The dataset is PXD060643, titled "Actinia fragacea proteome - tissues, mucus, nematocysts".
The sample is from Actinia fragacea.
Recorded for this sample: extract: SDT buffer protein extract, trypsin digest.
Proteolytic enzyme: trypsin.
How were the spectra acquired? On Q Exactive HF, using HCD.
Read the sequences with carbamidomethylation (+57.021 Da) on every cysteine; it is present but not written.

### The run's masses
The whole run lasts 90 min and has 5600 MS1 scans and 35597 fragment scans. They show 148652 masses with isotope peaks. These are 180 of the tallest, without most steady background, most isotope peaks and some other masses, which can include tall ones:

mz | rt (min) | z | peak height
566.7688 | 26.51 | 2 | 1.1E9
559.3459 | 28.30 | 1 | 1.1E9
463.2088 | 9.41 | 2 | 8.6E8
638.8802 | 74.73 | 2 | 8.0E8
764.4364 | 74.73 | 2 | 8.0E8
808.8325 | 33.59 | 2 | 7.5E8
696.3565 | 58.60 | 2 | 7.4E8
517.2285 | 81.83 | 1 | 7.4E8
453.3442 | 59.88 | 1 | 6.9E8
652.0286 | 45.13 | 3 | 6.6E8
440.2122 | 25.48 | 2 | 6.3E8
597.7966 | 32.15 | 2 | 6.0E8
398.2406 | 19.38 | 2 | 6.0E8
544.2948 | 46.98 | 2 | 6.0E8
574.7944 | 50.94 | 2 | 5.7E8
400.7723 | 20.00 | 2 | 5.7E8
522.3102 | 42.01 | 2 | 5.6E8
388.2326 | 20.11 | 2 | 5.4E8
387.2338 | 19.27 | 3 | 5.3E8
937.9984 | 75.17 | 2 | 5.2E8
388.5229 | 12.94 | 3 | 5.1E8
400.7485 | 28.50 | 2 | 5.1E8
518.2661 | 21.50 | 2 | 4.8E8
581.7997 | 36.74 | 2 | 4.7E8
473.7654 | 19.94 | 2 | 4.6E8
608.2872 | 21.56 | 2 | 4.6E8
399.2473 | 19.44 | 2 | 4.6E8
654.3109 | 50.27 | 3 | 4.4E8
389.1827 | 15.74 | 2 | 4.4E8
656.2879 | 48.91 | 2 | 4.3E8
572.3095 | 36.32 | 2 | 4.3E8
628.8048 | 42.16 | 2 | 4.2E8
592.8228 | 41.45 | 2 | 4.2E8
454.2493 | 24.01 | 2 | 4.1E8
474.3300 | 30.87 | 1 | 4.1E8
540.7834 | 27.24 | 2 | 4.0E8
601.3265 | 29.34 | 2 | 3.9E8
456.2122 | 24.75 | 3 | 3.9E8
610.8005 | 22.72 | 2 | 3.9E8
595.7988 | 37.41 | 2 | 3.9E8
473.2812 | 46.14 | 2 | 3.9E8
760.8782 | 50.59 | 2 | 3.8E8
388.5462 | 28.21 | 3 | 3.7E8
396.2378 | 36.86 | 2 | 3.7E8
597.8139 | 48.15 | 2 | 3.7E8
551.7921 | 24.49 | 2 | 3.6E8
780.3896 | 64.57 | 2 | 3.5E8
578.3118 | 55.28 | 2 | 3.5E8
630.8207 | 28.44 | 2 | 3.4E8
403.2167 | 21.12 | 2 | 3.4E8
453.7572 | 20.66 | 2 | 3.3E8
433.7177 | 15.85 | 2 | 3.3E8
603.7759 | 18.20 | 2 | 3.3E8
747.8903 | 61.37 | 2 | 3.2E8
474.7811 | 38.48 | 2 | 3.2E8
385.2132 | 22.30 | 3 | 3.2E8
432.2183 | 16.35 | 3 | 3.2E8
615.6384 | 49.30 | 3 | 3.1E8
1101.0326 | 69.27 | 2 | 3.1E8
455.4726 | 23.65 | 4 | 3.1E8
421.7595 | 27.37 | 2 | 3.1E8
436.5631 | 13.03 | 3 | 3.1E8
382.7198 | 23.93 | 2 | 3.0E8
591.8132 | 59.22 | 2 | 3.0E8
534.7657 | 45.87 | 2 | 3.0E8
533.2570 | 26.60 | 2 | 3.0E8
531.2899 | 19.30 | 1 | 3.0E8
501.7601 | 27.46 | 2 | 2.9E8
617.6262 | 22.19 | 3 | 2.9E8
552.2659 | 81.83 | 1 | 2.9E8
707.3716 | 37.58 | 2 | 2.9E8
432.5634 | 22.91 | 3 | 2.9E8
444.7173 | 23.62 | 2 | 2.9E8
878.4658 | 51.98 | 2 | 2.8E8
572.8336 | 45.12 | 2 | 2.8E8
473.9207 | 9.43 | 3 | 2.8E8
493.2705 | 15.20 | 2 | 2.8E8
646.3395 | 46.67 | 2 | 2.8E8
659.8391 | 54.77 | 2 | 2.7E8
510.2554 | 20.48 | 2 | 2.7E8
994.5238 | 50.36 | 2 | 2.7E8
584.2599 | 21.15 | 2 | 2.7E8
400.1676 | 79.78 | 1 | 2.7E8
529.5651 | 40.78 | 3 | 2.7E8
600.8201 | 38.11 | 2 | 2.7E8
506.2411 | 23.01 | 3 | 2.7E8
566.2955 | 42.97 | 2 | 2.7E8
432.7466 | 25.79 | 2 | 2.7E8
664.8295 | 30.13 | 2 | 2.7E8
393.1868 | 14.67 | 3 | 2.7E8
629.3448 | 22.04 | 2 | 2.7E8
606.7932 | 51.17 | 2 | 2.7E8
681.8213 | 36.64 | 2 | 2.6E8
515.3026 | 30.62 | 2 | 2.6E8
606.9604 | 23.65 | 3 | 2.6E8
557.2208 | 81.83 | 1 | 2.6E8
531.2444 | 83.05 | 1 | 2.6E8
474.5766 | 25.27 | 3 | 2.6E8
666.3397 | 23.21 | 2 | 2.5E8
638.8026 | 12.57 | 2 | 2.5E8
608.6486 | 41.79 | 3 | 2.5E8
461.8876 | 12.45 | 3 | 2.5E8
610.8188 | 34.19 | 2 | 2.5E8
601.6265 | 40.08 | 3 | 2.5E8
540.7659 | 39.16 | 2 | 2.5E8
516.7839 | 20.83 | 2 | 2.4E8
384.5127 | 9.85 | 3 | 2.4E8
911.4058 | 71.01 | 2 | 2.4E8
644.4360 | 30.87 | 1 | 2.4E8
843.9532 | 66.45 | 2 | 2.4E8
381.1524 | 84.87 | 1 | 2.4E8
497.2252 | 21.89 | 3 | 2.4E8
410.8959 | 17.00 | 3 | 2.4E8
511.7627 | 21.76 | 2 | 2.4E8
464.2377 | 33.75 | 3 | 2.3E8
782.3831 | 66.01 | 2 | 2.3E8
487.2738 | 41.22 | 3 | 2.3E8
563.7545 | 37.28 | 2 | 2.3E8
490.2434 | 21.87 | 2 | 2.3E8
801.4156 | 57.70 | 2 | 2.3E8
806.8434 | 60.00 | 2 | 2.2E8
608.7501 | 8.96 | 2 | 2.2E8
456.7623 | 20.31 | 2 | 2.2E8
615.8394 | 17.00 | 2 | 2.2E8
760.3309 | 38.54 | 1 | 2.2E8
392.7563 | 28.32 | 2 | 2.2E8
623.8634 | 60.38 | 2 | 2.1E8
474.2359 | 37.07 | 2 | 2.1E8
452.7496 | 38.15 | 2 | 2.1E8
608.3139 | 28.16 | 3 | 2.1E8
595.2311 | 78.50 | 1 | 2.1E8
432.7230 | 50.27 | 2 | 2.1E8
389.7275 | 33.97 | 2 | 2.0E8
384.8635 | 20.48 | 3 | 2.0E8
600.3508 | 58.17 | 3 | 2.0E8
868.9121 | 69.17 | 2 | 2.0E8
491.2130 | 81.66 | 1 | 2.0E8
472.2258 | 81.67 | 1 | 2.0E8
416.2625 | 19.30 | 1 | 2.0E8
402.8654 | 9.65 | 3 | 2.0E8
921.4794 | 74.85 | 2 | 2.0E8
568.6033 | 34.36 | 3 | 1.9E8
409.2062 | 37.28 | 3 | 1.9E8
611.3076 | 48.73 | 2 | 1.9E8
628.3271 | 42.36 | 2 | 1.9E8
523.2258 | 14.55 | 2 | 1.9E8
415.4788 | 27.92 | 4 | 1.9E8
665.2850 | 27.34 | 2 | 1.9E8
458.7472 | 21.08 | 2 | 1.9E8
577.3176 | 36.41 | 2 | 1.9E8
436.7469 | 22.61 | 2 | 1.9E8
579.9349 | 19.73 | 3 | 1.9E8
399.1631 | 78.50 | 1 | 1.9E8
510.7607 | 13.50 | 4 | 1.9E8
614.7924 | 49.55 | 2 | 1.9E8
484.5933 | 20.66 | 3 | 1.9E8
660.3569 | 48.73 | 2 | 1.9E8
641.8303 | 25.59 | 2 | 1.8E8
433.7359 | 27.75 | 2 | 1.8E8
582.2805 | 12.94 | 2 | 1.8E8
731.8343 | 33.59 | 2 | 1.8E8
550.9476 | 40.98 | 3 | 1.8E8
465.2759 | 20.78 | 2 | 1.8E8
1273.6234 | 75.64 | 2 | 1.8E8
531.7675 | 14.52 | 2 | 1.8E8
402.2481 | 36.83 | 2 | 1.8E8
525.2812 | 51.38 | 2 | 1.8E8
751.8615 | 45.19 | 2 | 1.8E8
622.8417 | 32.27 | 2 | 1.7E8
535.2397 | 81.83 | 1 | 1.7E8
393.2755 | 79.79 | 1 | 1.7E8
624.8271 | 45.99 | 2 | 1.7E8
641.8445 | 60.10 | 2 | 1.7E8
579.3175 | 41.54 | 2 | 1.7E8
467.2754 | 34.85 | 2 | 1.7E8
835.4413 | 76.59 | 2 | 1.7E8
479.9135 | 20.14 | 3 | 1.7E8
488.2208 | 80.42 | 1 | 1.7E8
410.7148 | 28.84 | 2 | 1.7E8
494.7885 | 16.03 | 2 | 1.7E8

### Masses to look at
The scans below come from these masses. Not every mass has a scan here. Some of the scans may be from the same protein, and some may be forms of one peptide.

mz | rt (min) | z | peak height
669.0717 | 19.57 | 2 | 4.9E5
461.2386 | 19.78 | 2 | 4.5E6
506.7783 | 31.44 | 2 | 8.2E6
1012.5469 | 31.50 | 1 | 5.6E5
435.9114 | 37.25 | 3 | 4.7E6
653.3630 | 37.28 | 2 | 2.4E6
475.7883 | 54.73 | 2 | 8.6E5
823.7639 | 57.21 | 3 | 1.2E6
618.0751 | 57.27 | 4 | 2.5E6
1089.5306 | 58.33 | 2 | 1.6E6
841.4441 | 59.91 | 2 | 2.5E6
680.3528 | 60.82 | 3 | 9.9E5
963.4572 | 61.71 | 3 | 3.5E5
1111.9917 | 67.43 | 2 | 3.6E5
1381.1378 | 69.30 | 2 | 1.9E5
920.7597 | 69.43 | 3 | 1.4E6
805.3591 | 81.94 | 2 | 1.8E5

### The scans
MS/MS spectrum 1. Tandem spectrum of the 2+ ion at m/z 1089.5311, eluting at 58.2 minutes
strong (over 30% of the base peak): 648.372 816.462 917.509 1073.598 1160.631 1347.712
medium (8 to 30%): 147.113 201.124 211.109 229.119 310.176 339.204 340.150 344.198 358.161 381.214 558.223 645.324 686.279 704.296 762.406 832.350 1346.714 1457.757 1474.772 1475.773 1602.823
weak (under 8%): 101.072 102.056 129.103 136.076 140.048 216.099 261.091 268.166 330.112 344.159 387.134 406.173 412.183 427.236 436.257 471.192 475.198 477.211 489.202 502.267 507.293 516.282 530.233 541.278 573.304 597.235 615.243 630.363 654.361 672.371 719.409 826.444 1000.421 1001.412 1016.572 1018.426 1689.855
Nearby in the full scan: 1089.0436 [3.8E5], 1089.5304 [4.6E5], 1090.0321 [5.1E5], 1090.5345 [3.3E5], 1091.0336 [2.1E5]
Sequence: EVEMSGAQWSGVTPAPGIAYK 0.99
Protein: Uncharacterized protein LOC116288165 isoform X2 (LOC116288165, A0A6P8H5N4, Actinia tenebrosa)
Peak annotations:
| m/z | ion |
|---|---|
| 147.113 | y1 |
| 310.176 | y2 |
| 381.214 | y3 |
| 648.372 | y6 |
| 719.409 | y7 |
| 816.462 | y8 |
| 917.509 | y9 |
| 1016.572 | y10 |
| 1073.598 | y11 |
| 1160.631 | y12 |
| 1346.714 | y13 |
| 1474.772 | y14 |
| 1602.823 | y16 |
| 1689.855 | y17 |
| 229.119 | b2 |
| 358.161 | b3 |
| 489.202 | b4 |
| 704.296 | b7 |
| 832.350 | b8 |
| 1018.426 | b9 |
| 129.103 | y1-H2O |
| 211.109 | b2-H2O |
| 340.150 | b3-H2O |
| 471.192 | b4-H2O |
| 558.223 | b5-H2O |
| 615.243 | b6-H2O |
| 686.279 | b7-H2O |
| 1000.421 | b9-H2O |
| 1001.412 | b9-NH3 |
| 102.056 | a1 |
| 201.124 | a2 |
| 216.099 | internal SGA |
| 261.091 | internal EM |
| 268.166 | internal PGI |
| 339.204 | internal APGI |
| 344.159 | internal SGAQ |
| 436.257 | internal PAPGI |
| 502.267 | internal PGIAY |
| 507.293 | internal PAPGIA |
| 101.072 | Q immonium |
| 136.076 | Y immonium |
| 1347.712 | y13 isotope |
| 1475.773 | y14 isotope |

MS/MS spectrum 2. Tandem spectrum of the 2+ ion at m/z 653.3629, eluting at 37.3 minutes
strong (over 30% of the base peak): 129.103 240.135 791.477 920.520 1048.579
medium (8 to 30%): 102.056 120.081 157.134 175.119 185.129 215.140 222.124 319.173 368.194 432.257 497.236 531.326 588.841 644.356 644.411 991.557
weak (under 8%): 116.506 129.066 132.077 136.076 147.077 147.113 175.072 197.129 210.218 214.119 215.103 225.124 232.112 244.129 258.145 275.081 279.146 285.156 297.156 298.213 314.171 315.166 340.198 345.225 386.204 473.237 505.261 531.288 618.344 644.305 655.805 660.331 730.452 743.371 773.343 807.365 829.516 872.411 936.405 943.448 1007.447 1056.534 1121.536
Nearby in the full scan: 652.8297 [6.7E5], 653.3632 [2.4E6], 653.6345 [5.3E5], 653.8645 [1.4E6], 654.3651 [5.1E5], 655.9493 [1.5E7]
Sequence: EKGAEFIVLGSR 0.99
Protein: Uncharacterized protein LOC116304096 (LOC116304096, A0A6P8IR66, Actinia tenebrosa)
Peak annotations:
| m/z | ion |
|---|---|
| 175.119 | y1 |
| 319.173 | y3 |
| 432.257 | y4 |
| 531.326 | y5 |
| 644.411 | y6 |
| 791.477 | y7 |
| 920.520 | y8 |
| 991.557 | y9 |
| 1048.579 | y10 |
| 588.841 | y11 2+ |
| 258.145 | b2 |
| 315.166 | b3 |
| 386.204 | b4 |
| 240.135 | b2-H2O |
| 297.156 | b3-H2O |
| 368.194 | b4-H2O |
| 497.236 | b5-H2O |
| 644.305 | b6-H2O |
| 102.056 | a1 |
| 644.356 | precursor-H2O 2+ |
| 129.066 | internal GA |
| 120.081 | F immonium |

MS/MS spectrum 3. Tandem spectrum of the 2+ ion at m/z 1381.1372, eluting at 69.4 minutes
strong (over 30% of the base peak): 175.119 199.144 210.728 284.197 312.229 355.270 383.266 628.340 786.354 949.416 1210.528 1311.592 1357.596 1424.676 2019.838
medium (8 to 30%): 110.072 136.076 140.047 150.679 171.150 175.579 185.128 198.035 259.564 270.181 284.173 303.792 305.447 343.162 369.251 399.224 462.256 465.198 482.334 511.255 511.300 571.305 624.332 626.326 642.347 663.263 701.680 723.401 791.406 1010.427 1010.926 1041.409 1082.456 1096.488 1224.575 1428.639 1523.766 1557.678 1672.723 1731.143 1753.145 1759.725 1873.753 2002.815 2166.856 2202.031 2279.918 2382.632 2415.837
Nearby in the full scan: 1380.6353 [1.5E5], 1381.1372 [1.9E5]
Sequence: VVLAVDGSPYSDEAFNFYCDNLHK via the M+1 peak 0.99
Protein: Uncharacterized protein LOC116304096 (LOC116304096, A0A6P8IR66, Actinia tenebrosa)
Peak annotations:
| m/z | ion |
|---|---|
| 284.173 | y2 |
| 511.300 | y4 |
| 626.326 | y5 |
| 786.354 | y6 |
| 949.416 | y7 |
| 1096.488 | y8 |
| 1210.528 | y9 |
| 1357.596 | y10 |
| 1428.639 | y11 |
| 1557.678 | y12 |
| 1672.723 | y13 |
| 1759.725 | y14 |
| 2019.838 | y16 |
| 1010.427 | y16 2+ |
| 1082.456 | y18 2+ |
| 199.144 | b2 |
| 312.229 | b3 |
| 383.266 | b4 |
| 482.334 | b5 |
| 2002.815 | y16-NH3 |
| 723.401 | b8-H2O |
| 171.150 | a2 |
| 355.270 | a4 |
| 185.128 | internal LA |
| 284.197 | internal VLA |
| 343.162 | internal DNL |
| 399.224 | internal LAVD |
| 663.263 | internal PYSDEA |
| 110.072 | H immonium |
| 136.076 | Y immonium |
| 1010.926 | y16 2+ isotope |

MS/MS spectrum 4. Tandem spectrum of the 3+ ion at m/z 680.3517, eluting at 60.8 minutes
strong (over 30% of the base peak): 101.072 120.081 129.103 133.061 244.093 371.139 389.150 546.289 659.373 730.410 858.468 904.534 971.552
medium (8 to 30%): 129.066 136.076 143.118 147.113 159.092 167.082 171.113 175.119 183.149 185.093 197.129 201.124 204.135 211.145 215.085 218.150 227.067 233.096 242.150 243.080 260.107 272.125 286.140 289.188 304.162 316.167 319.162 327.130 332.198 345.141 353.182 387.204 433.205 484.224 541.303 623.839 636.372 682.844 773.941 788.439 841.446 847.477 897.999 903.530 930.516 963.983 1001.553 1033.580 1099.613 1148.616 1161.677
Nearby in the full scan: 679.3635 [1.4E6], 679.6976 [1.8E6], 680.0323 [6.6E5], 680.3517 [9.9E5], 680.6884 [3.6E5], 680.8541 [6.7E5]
Sequence: IGLDYLSEQFQANKIN(+0.98)GK 0.65
Protein: Uncharacterized protein LOC116288165 isoform X2 (LOC116288165, A0A6P8H5N4, Actinia tenebrosa), if the peptide is right
Peak annotations:
| m/z | ion |
|---|---|
| 147.113 | y1 |
| 204.135 | y2 |
| 319.162 | y3 |
| 1148.616 | y10 |
| 682.844 | y12 2+ |
| 171.113 | b2 |
| 129.103 | y1-H2O |
| 143.118 | a2 |
| 101.072 | Q immonium |
| 120.081 | F immonium |
| 136.076 | Y immonium |

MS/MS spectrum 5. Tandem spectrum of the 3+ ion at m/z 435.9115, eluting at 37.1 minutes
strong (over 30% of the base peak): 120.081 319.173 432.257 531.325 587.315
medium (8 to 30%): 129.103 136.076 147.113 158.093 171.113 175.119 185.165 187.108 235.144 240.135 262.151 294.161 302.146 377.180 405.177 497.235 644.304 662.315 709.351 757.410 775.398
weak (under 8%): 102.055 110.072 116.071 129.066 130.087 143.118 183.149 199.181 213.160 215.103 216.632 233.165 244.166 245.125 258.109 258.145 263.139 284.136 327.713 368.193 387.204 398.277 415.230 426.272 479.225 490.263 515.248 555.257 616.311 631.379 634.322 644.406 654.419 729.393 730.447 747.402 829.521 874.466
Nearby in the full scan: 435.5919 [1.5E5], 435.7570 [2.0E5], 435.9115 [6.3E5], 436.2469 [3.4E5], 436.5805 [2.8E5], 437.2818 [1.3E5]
Same neutral mass as scan 2, at another charge and at about the same time. The peaks in common include that scan's b2, y1, y3, y4, y5 and y6.
Sequence: EKGAEFIVLGSR 0.99
Protein: Uncharacterized protein LOC116304096 (LOC116304096, A0A6P8IR66, Actinia tenebrosa)
Peak annotations:
| m/z | ion |
|---|---|
| 175.119 | y1 |
| 262.151 | y2 |
| 319.173 | y3 |
| 432.257 | y4 |
| 216.632 | y4 2+ |
| 531.325 | y5 |
| 644.406 | y6 |
| 258.145 | b2 |
| 515.248 | b5 |
| 662.315 | b6 |
| 775.398 | b7 |
| 874.466 | b8 |
| 158.093 | y1-NH3 |
| 245.125 | y2-NH3 |
| 302.146 | y3-NH3 |
| 415.230 | y4-NH3 |
| 240.135 | b2-H2O |
| 368.193 | b4-H2O |
| 497.235 | b5-H2O |
| 644.304 | b6-H2O |
| 102.055 | a1 |
| 634.322 | a6 |
| 747.402 | a7 |
| 129.066 | internal GA |
| 143.118 | internal LG-CO |
| 171.113 | internal LG |
| 185.165 | internal IV-CO |
| 213.160 | internal IV |
| 258.109 | internal GAE |
| 405.177 | internal GAEF |
| 120.081 | F immonium |

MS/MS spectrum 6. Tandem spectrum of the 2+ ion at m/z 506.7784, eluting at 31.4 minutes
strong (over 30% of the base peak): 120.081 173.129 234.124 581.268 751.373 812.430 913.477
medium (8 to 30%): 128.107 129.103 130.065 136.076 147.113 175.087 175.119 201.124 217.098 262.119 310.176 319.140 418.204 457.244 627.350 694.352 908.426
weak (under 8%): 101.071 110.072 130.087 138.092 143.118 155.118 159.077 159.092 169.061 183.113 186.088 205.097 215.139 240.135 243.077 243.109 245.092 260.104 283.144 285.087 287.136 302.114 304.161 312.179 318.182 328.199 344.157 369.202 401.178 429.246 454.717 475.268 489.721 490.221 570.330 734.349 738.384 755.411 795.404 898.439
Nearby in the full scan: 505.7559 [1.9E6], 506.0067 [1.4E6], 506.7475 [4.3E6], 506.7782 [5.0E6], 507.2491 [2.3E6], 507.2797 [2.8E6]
Sequence: VTGQGIFYK 0.99
Protein: Uncharacterized protein LOC116288165 isoform X2 (LOC116288165, A0A6P8H5N4, Actinia tenebrosa)
Peak annotations:
| m/z | ion |
|---|---|
| 147.113 | y1 |
| 310.176 | y2 |
| 457.244 | y3 |
| 570.330 | y4 |
| 627.350 | y5 |
| 755.411 | y6 |
| 812.430 | y7 |
| 913.477 | y8 |
| 201.124 | b2 |
| 129.103 | y1-H2O |
| 130.087 | y1-NH3 |
| 738.384 | y6-NH3 |
| 795.404 | y7-NH3 |
| 183.113 | b2-H2O |
| 240.135 | b3-H2O |
| 173.129 | a2 |
| 243.109 | internal GQG |
| 287.136 | internal TGQ |
| 318.182 | internal GIF |
| 344.157 | internal TGQG |
| 101.071 | Q immonium |
| 120.081 | F immonium |
| 136.076 | Y immonium |
Another precursor seems to contribute: NFGLYNER, 2+, precursor 506.75. Ions: y1 175.119, b2 262.119, y2 304.161, b3 319.140, y3 418.204, y4 581.268, y5 694.352, y6 751.373, y7 898.439

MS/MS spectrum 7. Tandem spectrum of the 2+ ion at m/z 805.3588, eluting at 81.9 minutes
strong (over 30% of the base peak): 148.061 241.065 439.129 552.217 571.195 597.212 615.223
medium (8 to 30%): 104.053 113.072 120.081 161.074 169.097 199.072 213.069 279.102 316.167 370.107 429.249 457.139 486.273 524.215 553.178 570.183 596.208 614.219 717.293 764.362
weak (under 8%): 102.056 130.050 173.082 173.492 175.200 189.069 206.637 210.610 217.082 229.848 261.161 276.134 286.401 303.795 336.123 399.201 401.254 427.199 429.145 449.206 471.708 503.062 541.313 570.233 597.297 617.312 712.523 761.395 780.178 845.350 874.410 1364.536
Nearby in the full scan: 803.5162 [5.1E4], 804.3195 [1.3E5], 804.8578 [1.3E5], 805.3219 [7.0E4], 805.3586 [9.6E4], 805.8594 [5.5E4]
Sequence: none found

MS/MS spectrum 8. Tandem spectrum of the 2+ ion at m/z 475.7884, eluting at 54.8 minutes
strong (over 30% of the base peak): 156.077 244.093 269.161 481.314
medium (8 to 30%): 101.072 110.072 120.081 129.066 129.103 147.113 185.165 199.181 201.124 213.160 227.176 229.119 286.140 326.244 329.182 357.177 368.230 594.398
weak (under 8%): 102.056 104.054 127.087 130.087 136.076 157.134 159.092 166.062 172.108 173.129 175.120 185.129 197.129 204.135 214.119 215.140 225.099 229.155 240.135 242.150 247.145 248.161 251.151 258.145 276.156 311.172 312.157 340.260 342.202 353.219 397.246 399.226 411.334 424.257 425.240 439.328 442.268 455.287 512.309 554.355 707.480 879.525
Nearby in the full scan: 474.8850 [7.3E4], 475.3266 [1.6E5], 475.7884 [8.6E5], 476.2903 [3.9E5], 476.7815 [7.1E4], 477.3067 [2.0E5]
Sequence: AGDLILVIH 0.99
Protein: Uncharacterized protein LOC116304096 (LOC116304096, A0A6P8IR66, Actinia tenebrosa)
Peak annotations:
| m/z | ion |
|---|---|
| 156.077 | y1 |
| 269.161 | y2 |
| 368.230 | y3 |
| 481.314 | y4 |
| 594.398 | y5 |
| 707.480 | y6 |
| 879.525 | y8 |
| 129.066 | b2 |
| 244.093 | b3 |
| 357.177 | b4 |
| 251.151 | y2-H2O |
| 101.072 | a2 |
| 329.182 | a4 |
| 185.165 | internal LV-CO |
| 199.181 | internal LI-CO |
| 201.124 | internal DL-CO |
| 213.160 | internal LV |
| 227.176 | internal LI |
| 229.119 | internal DL |
| 286.140 | internal GDL |
| 326.244 | internal ILV |
| 340.260 | internal LIL |
| 342.202 | internal DLI |
| 399.226 | internal GDLI |
| 439.328 | internal LILV |
| 455.287 | internal DLIL |
| 110.072 | H immonium |

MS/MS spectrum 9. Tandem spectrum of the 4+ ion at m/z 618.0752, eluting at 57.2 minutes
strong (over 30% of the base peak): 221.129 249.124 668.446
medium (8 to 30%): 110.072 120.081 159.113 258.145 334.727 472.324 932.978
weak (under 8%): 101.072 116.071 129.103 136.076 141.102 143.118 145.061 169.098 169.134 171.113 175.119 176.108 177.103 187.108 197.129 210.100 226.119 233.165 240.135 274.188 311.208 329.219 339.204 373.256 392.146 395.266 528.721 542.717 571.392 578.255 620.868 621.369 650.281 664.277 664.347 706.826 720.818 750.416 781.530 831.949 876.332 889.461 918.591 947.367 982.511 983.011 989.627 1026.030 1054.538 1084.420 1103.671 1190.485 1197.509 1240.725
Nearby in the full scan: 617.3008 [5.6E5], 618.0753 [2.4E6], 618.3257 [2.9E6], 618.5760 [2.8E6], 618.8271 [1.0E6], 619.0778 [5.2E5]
Sequence: TFLGSVSDYCVHNAHIPVVVVR 0.99
Protein: Uncharacterized protein LOC116304096 (LOC116304096, A0A6P8IR66, Actinia tenebrosa)
Peak annotations:
| m/z | ion |
|---|---|
| 175.119 | y1 |
| 274.188 | y2 |
| 373.256 | y3 |
| 472.324 | y4 |
| 571.392 | y5 |
| 668.446 | y6 |
| 334.727 | y6 2+ |
| 781.530 | y7 |
| 918.591 | y8 |
| 989.627 | y9 |
| 1103.671 | y10 |
| 1240.725 | y11 |
| 620.868 | y11 2+ |
| 750.416 | y13 2+ |
| 831.949 | y14 2+ |
| 889.461 | y15 2+ |
| 932.978 | y16 2+ |
| 982.511 | y17 2+ |
| 1026.030 | y18 2+ |
| 1054.538 | y19 2+ |
| 249.124 | b2 |
| 221.129 | a2 |
| 143.118 | internal LG-CO |
| 145.061 | internal GS |
| 159.113 | internal SV-CO |
| 169.098 | internal SV-H2O |
| 169.134 | internal PV-CO |
| 171.113 | internal LG |
| 187.108 | internal SV |
| 197.129 | internal PV |
| 240.135 | internal LGS-H2O |
| 258.145 | internal LGS |
| 395.266 | internal PVVV |
| 110.072 | H immonium |
| 120.081 | F immonium |
| 136.076 | Y immonium |
| 621.369 | y11 2+ isotope |
| 983.011 | y17 2+ isotope |

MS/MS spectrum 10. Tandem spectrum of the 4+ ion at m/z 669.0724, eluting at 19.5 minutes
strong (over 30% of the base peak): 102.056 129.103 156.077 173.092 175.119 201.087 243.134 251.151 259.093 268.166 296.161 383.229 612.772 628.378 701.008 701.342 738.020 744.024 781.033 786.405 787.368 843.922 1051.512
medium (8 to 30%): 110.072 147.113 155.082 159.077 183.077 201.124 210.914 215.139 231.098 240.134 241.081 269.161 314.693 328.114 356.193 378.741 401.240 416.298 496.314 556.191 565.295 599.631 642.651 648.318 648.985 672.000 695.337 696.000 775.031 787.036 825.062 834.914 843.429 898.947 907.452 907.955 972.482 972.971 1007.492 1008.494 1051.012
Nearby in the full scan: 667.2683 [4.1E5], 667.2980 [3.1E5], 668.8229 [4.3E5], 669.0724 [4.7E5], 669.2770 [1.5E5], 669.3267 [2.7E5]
Sequence: EAIEESAEQNGQKEDEEKPDLKR via the M+1 peak 0.90; else EAIEESAEQN(+0.98)GQKEDEEKPDLKR 0.10
Protein: HIV Tat-specific factor 1-like (LOC116301984, A0A6P8IJX9, Actinia tenebrosa)
Peak annotations (top candidate):
| m/z | ion |
|---|---|
| 175.119 | y1 |
| 416.298 | y3 |
| 628.378 | y5 |
| 314.693 | y5 2+ |
| 378.741 | y6 2+ |
| 565.295 | y9 2+ |
| 786.405 | y13 2+ |
| 843.429 | y14 2+ |
| 907.452 | y15 2+ |
| 648.318 | y16 3+ |
| 1007.492 | y17 2+ |
| 672.000 | y17 3+ |
| 1051.012 | y18 2+ |
| 701.008 | y18 3+ |
| 744.024 | y19 3+ |
| 787.036 | y20 3+ |
| 201.087 | b2 |
| 834.914 | y14-NH3 2+ |
| 898.947 | y15-NH3 2+ |
| 183.077 | b2-H2O |
| 296.161 | b3-H2O |
| 102.056 | a1 |
| 173.092 | a2 |
| 701.342 | y18 3+ isotope |
| 787.368 | y20 3+ isotope |
| 907.955 | y15 2+ isotope |
| 1051.512 | y18 2+ isotope |

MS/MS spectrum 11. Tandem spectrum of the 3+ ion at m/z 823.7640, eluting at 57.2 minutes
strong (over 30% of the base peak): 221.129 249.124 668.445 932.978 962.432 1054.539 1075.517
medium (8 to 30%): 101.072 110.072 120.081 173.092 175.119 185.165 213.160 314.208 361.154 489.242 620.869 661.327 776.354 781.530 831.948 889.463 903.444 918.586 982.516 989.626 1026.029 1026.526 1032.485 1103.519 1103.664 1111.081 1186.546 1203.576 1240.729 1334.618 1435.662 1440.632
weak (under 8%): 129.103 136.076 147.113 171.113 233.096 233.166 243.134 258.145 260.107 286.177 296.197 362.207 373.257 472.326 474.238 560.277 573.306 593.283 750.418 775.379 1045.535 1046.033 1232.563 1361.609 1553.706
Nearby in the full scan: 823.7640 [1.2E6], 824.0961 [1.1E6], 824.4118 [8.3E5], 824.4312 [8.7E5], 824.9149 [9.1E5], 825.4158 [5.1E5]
Same neutral mass as scan 9, at another charge and at about the same time. Shared peaks include that scan's y11 2+, y13 2+, y14 2+, y15 2+, y16 2+, y17 2+, y18 2+ and y19 2+.
Sequence: TFLGSVSDYCVHNAHIPVVVVR 0.99
Protein: Uncharacterized protein LOC116304096 (LOC116304096, A0A6P8IR66, Actinia tenebrosa)
Peak annotations:
| m/z | ion |
|---|---|
| 175.119 | y1 |
| 373.257 | y3 |
| 472.326 | y4 |
| 668.445 | y6 |
| 781.530 | y7 |
| 918.586 | y8 |
| 989.626 | y9 |
| 1103.664 | y10 |
| 1240.729 | y11 |
| 620.869 | y11 2+ |
| 750.418 | y13 2+ |
| 831.948 | y14 2+ |
| 889.463 | y15 2+ |
| 932.978 | y16 2+ |
| 982.516 | y17 2+ |
| 1026.029 | y18 2+ |
| 1054.539 | y19 2+ |
| 1111.081 | y20 2+ |
| 249.124 | b2 |
| 362.207 | b3 |
| 776.354 | b14 2+ |
| 1045.535 | y19-H2O 2+ |
| 1046.033 | y19-NH3 2+ |
| 221.129 | a2 |
| 171.113 | internal LG |
| 258.145 | internal LGS |
| 260.107 | internal CV |
| 296.197 | internal PVV |
| 110.072 | H immonium |
| 120.081 | F immonium |
| 136.076 | Y immonium |
| 1026.526 | y18 2+ isotope |
Another precursor seems to contribute: LVTMQIWDTAGQER, 2+, precursor 824.41. Ions: b2 213.160, b3 314.208, y4 489.242, y5 560.277, b5 573.306, y6 661.327, y8 962.432, y9 1075.517, y10 1203.576, y11 1334.618, y12 1435.662

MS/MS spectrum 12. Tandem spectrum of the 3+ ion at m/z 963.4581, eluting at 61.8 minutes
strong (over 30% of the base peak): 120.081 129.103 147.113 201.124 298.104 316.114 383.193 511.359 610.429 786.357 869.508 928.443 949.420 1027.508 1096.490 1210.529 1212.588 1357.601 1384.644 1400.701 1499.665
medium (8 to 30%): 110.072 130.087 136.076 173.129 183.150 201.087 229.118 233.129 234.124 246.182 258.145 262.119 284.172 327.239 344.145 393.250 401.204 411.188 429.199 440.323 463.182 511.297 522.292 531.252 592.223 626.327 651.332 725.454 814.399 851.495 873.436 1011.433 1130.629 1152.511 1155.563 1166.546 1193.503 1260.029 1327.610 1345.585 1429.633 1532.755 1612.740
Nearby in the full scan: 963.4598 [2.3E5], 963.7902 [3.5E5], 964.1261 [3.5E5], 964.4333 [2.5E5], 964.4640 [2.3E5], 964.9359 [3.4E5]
Sequence: KVVLAVDGSPYSDEAFNFYCDNLHK 0.99
Protein: Uncharacterized protein LOC116304096 (LOC116304096, A0A6P8IR66, Actinia tenebrosa)
Peak annotations:
| m/z | ion |
|---|---|
| 147.113 | y1 |
| 284.172 | y2 |
| 511.297 | y4 |
| 626.327 | y5 |
| 786.357 | y6 |
| 949.420 | y7 |
| 1096.490 | y8 |
| 1210.529 | y9 |
| 1357.601 | y10 |
| 327.239 | b3 |
| 440.323 | b4 |
| 511.359 | b5 |
| 610.429 | b6 |
| 725.454 | b7 |
| 869.508 | b9 |
| 129.103 | y1-H2O |
| 130.087 | y1-NH3 |
| 1193.503 | y9-NH3 |
| 851.495 | b9-H2O |
| 298.104 | internal DEA-H2O |
| 316.114 | internal DEA |
| 463.182 | internal PYSD |
| 592.223 | internal PYSDE |
| 110.072 | H immonium |
| 120.081 | F immonium |
| 136.076 | Y immonium |

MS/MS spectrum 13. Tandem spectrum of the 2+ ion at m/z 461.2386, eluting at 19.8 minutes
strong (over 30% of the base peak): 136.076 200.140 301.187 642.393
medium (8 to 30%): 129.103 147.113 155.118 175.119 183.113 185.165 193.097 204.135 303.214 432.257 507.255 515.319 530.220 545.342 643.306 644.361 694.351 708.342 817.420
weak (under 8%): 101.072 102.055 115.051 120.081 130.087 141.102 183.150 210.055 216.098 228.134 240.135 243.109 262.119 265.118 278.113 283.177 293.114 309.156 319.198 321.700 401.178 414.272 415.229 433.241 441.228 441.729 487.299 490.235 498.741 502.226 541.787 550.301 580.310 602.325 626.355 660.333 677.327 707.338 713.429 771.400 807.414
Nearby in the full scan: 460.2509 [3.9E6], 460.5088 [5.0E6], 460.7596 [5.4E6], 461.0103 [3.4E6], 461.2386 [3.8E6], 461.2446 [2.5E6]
Sequence: GGYETIPGK 0.99
Protein: Uncharacterized protein LOC116288165 isoform X2 (LOC116288165, A0A6P8H5N4, Actinia tenebrosa)
Peak annotations:
| m/z | ion |
|---|---|
| 147.113 | y1 |
| 204.135 | y2 |
| 301.187 | y3 |
| 414.272 | y4 |
| 515.319 | y5 |
| 644.361 | y6 |
| 115.051 | b2 |
| 278.113 | b3 |
| 129.103 | y1-H2O |
| 130.087 | y1-NH3 |
| 283.177 | y3-H2O |
| 626.355 | y6-H2O |
| 102.055 | E immonium |
| 136.076 | Y immonium |

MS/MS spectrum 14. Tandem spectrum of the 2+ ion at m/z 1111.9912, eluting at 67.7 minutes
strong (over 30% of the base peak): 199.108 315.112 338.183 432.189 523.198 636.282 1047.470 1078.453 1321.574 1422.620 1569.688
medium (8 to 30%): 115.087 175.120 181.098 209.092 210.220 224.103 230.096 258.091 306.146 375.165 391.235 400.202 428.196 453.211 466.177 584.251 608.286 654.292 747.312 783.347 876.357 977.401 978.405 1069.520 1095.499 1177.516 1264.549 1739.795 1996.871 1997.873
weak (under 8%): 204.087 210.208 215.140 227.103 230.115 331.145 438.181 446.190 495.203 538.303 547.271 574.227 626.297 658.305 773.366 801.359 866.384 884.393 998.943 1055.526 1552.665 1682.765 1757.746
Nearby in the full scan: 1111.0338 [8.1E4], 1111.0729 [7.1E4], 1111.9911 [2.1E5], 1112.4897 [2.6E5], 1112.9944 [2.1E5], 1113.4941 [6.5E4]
Sequence: EPPCGLFTGSVTTEYMDYR 0.99
Protein: Uncharacterized protein LOC116288165 isoform X2 (LOC116288165, A0A6P8H5N4, Actinia tenebrosa)
Peak annotations:
| m/z | ion |
|---|---|
| 175.120 | y1 |
| 338.183 | y2 |
| 453.211 | y3 |
| 584.251 | y4 |
| 747.312 | y5 |
| 876.357 | y6 |
| 977.401 | y7 |
| 1078.453 | y8 |
| 1177.516 | y9 |
| 1264.549 | y10 |
| 1321.574 | y11 |
| 1422.620 | y12 |
| 1569.688 | y13 |
| 1682.765 | y14 |
| 1739.795 | y15 |
| 1996.871 | y17 |
| 998.943 | y17 2+ |
| 1047.470 | y18 2+ |
| 227.103 | b2 |
| 654.292 | b6 |
| 801.359 | b7 |
| 1552.665 | y13-NH3 |
| 209.092 | b2-H2O |
| 306.146 | b3-H2O |
| 466.177 | b4-H2O |
| 523.198 | b5-H2O |
| 636.282 | b6-H2O |
| 783.347 | b7-H2O |
| 884.393 | b8-H2O |
| 199.108 | a2 |
| 626.297 | a6 |
| 773.366 | a7 |
| 230.096 | internal PC-CO |
| 258.091 | internal PC |
| 315.112 | internal PCG |
| 331.145 | internal CGL |
| 428.196 | internal PCGL |
| 978.405 | y7 isotope |
| 1997.873 | y17 isotope |

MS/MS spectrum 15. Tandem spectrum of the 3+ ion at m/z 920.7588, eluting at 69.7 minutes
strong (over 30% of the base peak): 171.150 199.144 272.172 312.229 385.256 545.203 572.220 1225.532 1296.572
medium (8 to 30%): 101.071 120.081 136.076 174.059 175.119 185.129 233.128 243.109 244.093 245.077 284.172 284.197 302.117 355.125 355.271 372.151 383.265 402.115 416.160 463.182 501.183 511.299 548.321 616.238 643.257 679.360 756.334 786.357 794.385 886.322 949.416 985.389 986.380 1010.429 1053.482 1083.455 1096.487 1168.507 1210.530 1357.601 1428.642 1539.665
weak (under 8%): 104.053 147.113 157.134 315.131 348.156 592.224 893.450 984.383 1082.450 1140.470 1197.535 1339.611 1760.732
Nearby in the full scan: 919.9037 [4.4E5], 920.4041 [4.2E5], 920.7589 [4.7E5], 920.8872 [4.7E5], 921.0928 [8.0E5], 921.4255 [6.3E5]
Against scan 12, this peptide measures about 128.10 Da lighter. The peaks in common include that scan's y1, y2, y4, y6, y7, y8, y9 and y10. Moved by the same mass: that scan's b3 to 199.144 (b2 here), b4 to 312.229 (b3 here), b5 to 383.265 (b4 here).
Sequence: VVLAVDGSPYSDEAFNFYCDNLHK 0.99
Protein: Uncharacterized protein LOC116304096 (LOC116304096, A0A6P8IR66, Actinia tenebrosa)
Peak annotations:
| m/z | ion |
|---|---|
| 147.113 | y1 |
| 284.172 | y2 |
| 511.299 | y4 |
| 786.357 | y6 |
| 949.416 | y7 |
| 1096.487 | y8 |
| 1210.530 | y9 |
| 1357.601 | y10 |
| 1428.642 | y11 |
| 1010.429 | y16 2+ |
| 1082.450 | y18 2+ |
| 199.144 | b2 |
| 312.229 | b3 |
| 383.265 | b4 |
| 1539.665 | y12-H2O |
| 171.150 | a2 |
| 355.271 | a4 |
| 284.197 | internal VLA |
| 348.156 | internal SPY |
| 463.182 | internal PYSD |
| 592.224 | internal PYSDE |
| 120.081 | F immonium |
| 136.076 | Y immonium |

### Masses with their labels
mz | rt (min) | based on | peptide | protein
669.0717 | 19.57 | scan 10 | EAIEESAEQNGQKEDEEKPDLKR via the M+1 peak | HIV Tat-specific factor 1-like (A0A6P8IJX9)
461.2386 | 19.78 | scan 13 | GGYETIPGK | Uncharacterized protein LOC116288165 isoform X2 (A0A6P8H5N4)
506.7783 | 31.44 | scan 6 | VTGQGIFYK | Uncharacterized protein LOC116288165 isoform X2 (A0A6P8H5N4)
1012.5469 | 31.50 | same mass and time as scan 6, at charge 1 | VTGQGIFYK | Uncharacterized protein LOC116288165 isoform X2 (A0A6P8H5N4)
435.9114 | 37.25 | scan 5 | EKGAEFIVLGSR | Uncharacterized protein LOC116304096 (A0A6P8IR66)
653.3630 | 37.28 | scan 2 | EKGAEFIVLGSR | Uncharacterized protein LOC116304096 (A0A6P8IR66)
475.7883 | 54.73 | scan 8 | AGDLILVIH | Uncharacterized protein LOC116304096 (A0A6P8IR66)
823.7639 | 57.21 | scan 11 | TFLGSVSDYCVHNAHIPVVVVR | Uncharacterized protein LOC116304096 (A0A6P8IR66)
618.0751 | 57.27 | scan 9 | TFLGSVSDYCVHNAHIPVVVVR | Uncharacterized protein LOC116304096 (A0A6P8IR66)
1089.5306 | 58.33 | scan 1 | EVEMSGAQWSGVTPAPGIAYK | Uncharacterized protein LOC116288165 isoform X2 (A0A6P8H5N4)
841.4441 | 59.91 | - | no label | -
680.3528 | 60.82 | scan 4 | IGLDYLSEQFQANKIN(+0.98)GK (uncertain) | Uncharacterized protein LOC116288165 isoform X2 (A0A6P8H5N4), if the peptide is right
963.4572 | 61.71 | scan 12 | KVVLAVDGSPYSDEAFNFYCDNLHK | Uncharacterized protein LOC116304096 (A0A6P8IR66)
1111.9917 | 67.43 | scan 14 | EPPCGLFTGSVTTEYMDYR | Uncharacterized protein LOC116288165 isoform X2 (A0A6P8H5N4)
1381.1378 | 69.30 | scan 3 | VVLAVDGSPYSDEAFNFYCDNLHK via the M+1 peak | Uncharacterized protein LOC116304096 (A0A6P8IR66)
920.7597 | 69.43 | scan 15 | VVLAVDGSPYSDEAFNFYCDNLHK | Uncharacterized protein LOC116304096 (A0A6P8IR66)
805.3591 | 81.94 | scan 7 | no label | -

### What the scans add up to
- Scans 1, 6, 13 and 14: 4 peptides of Uncharacterized protein LOC116288165 isoform X2 (LOC116288165, A0A6P8H5N4, Actinia tenebrosa). These scans cover residues 7-15, 119-139, 162-170 and 172-190 of its 265 residues. Scan 4 may belong here too.
- Scans 2, 3, 5, 8, 9, 11, 12 and 15: 5 peptides of Uncharacterized protein LOC116304096 (LOC116304096, A0A6P8IR66, Actinia tenebrosa). These scans cover residues 5-38, 113-124 and 132-153 of its 168 residues.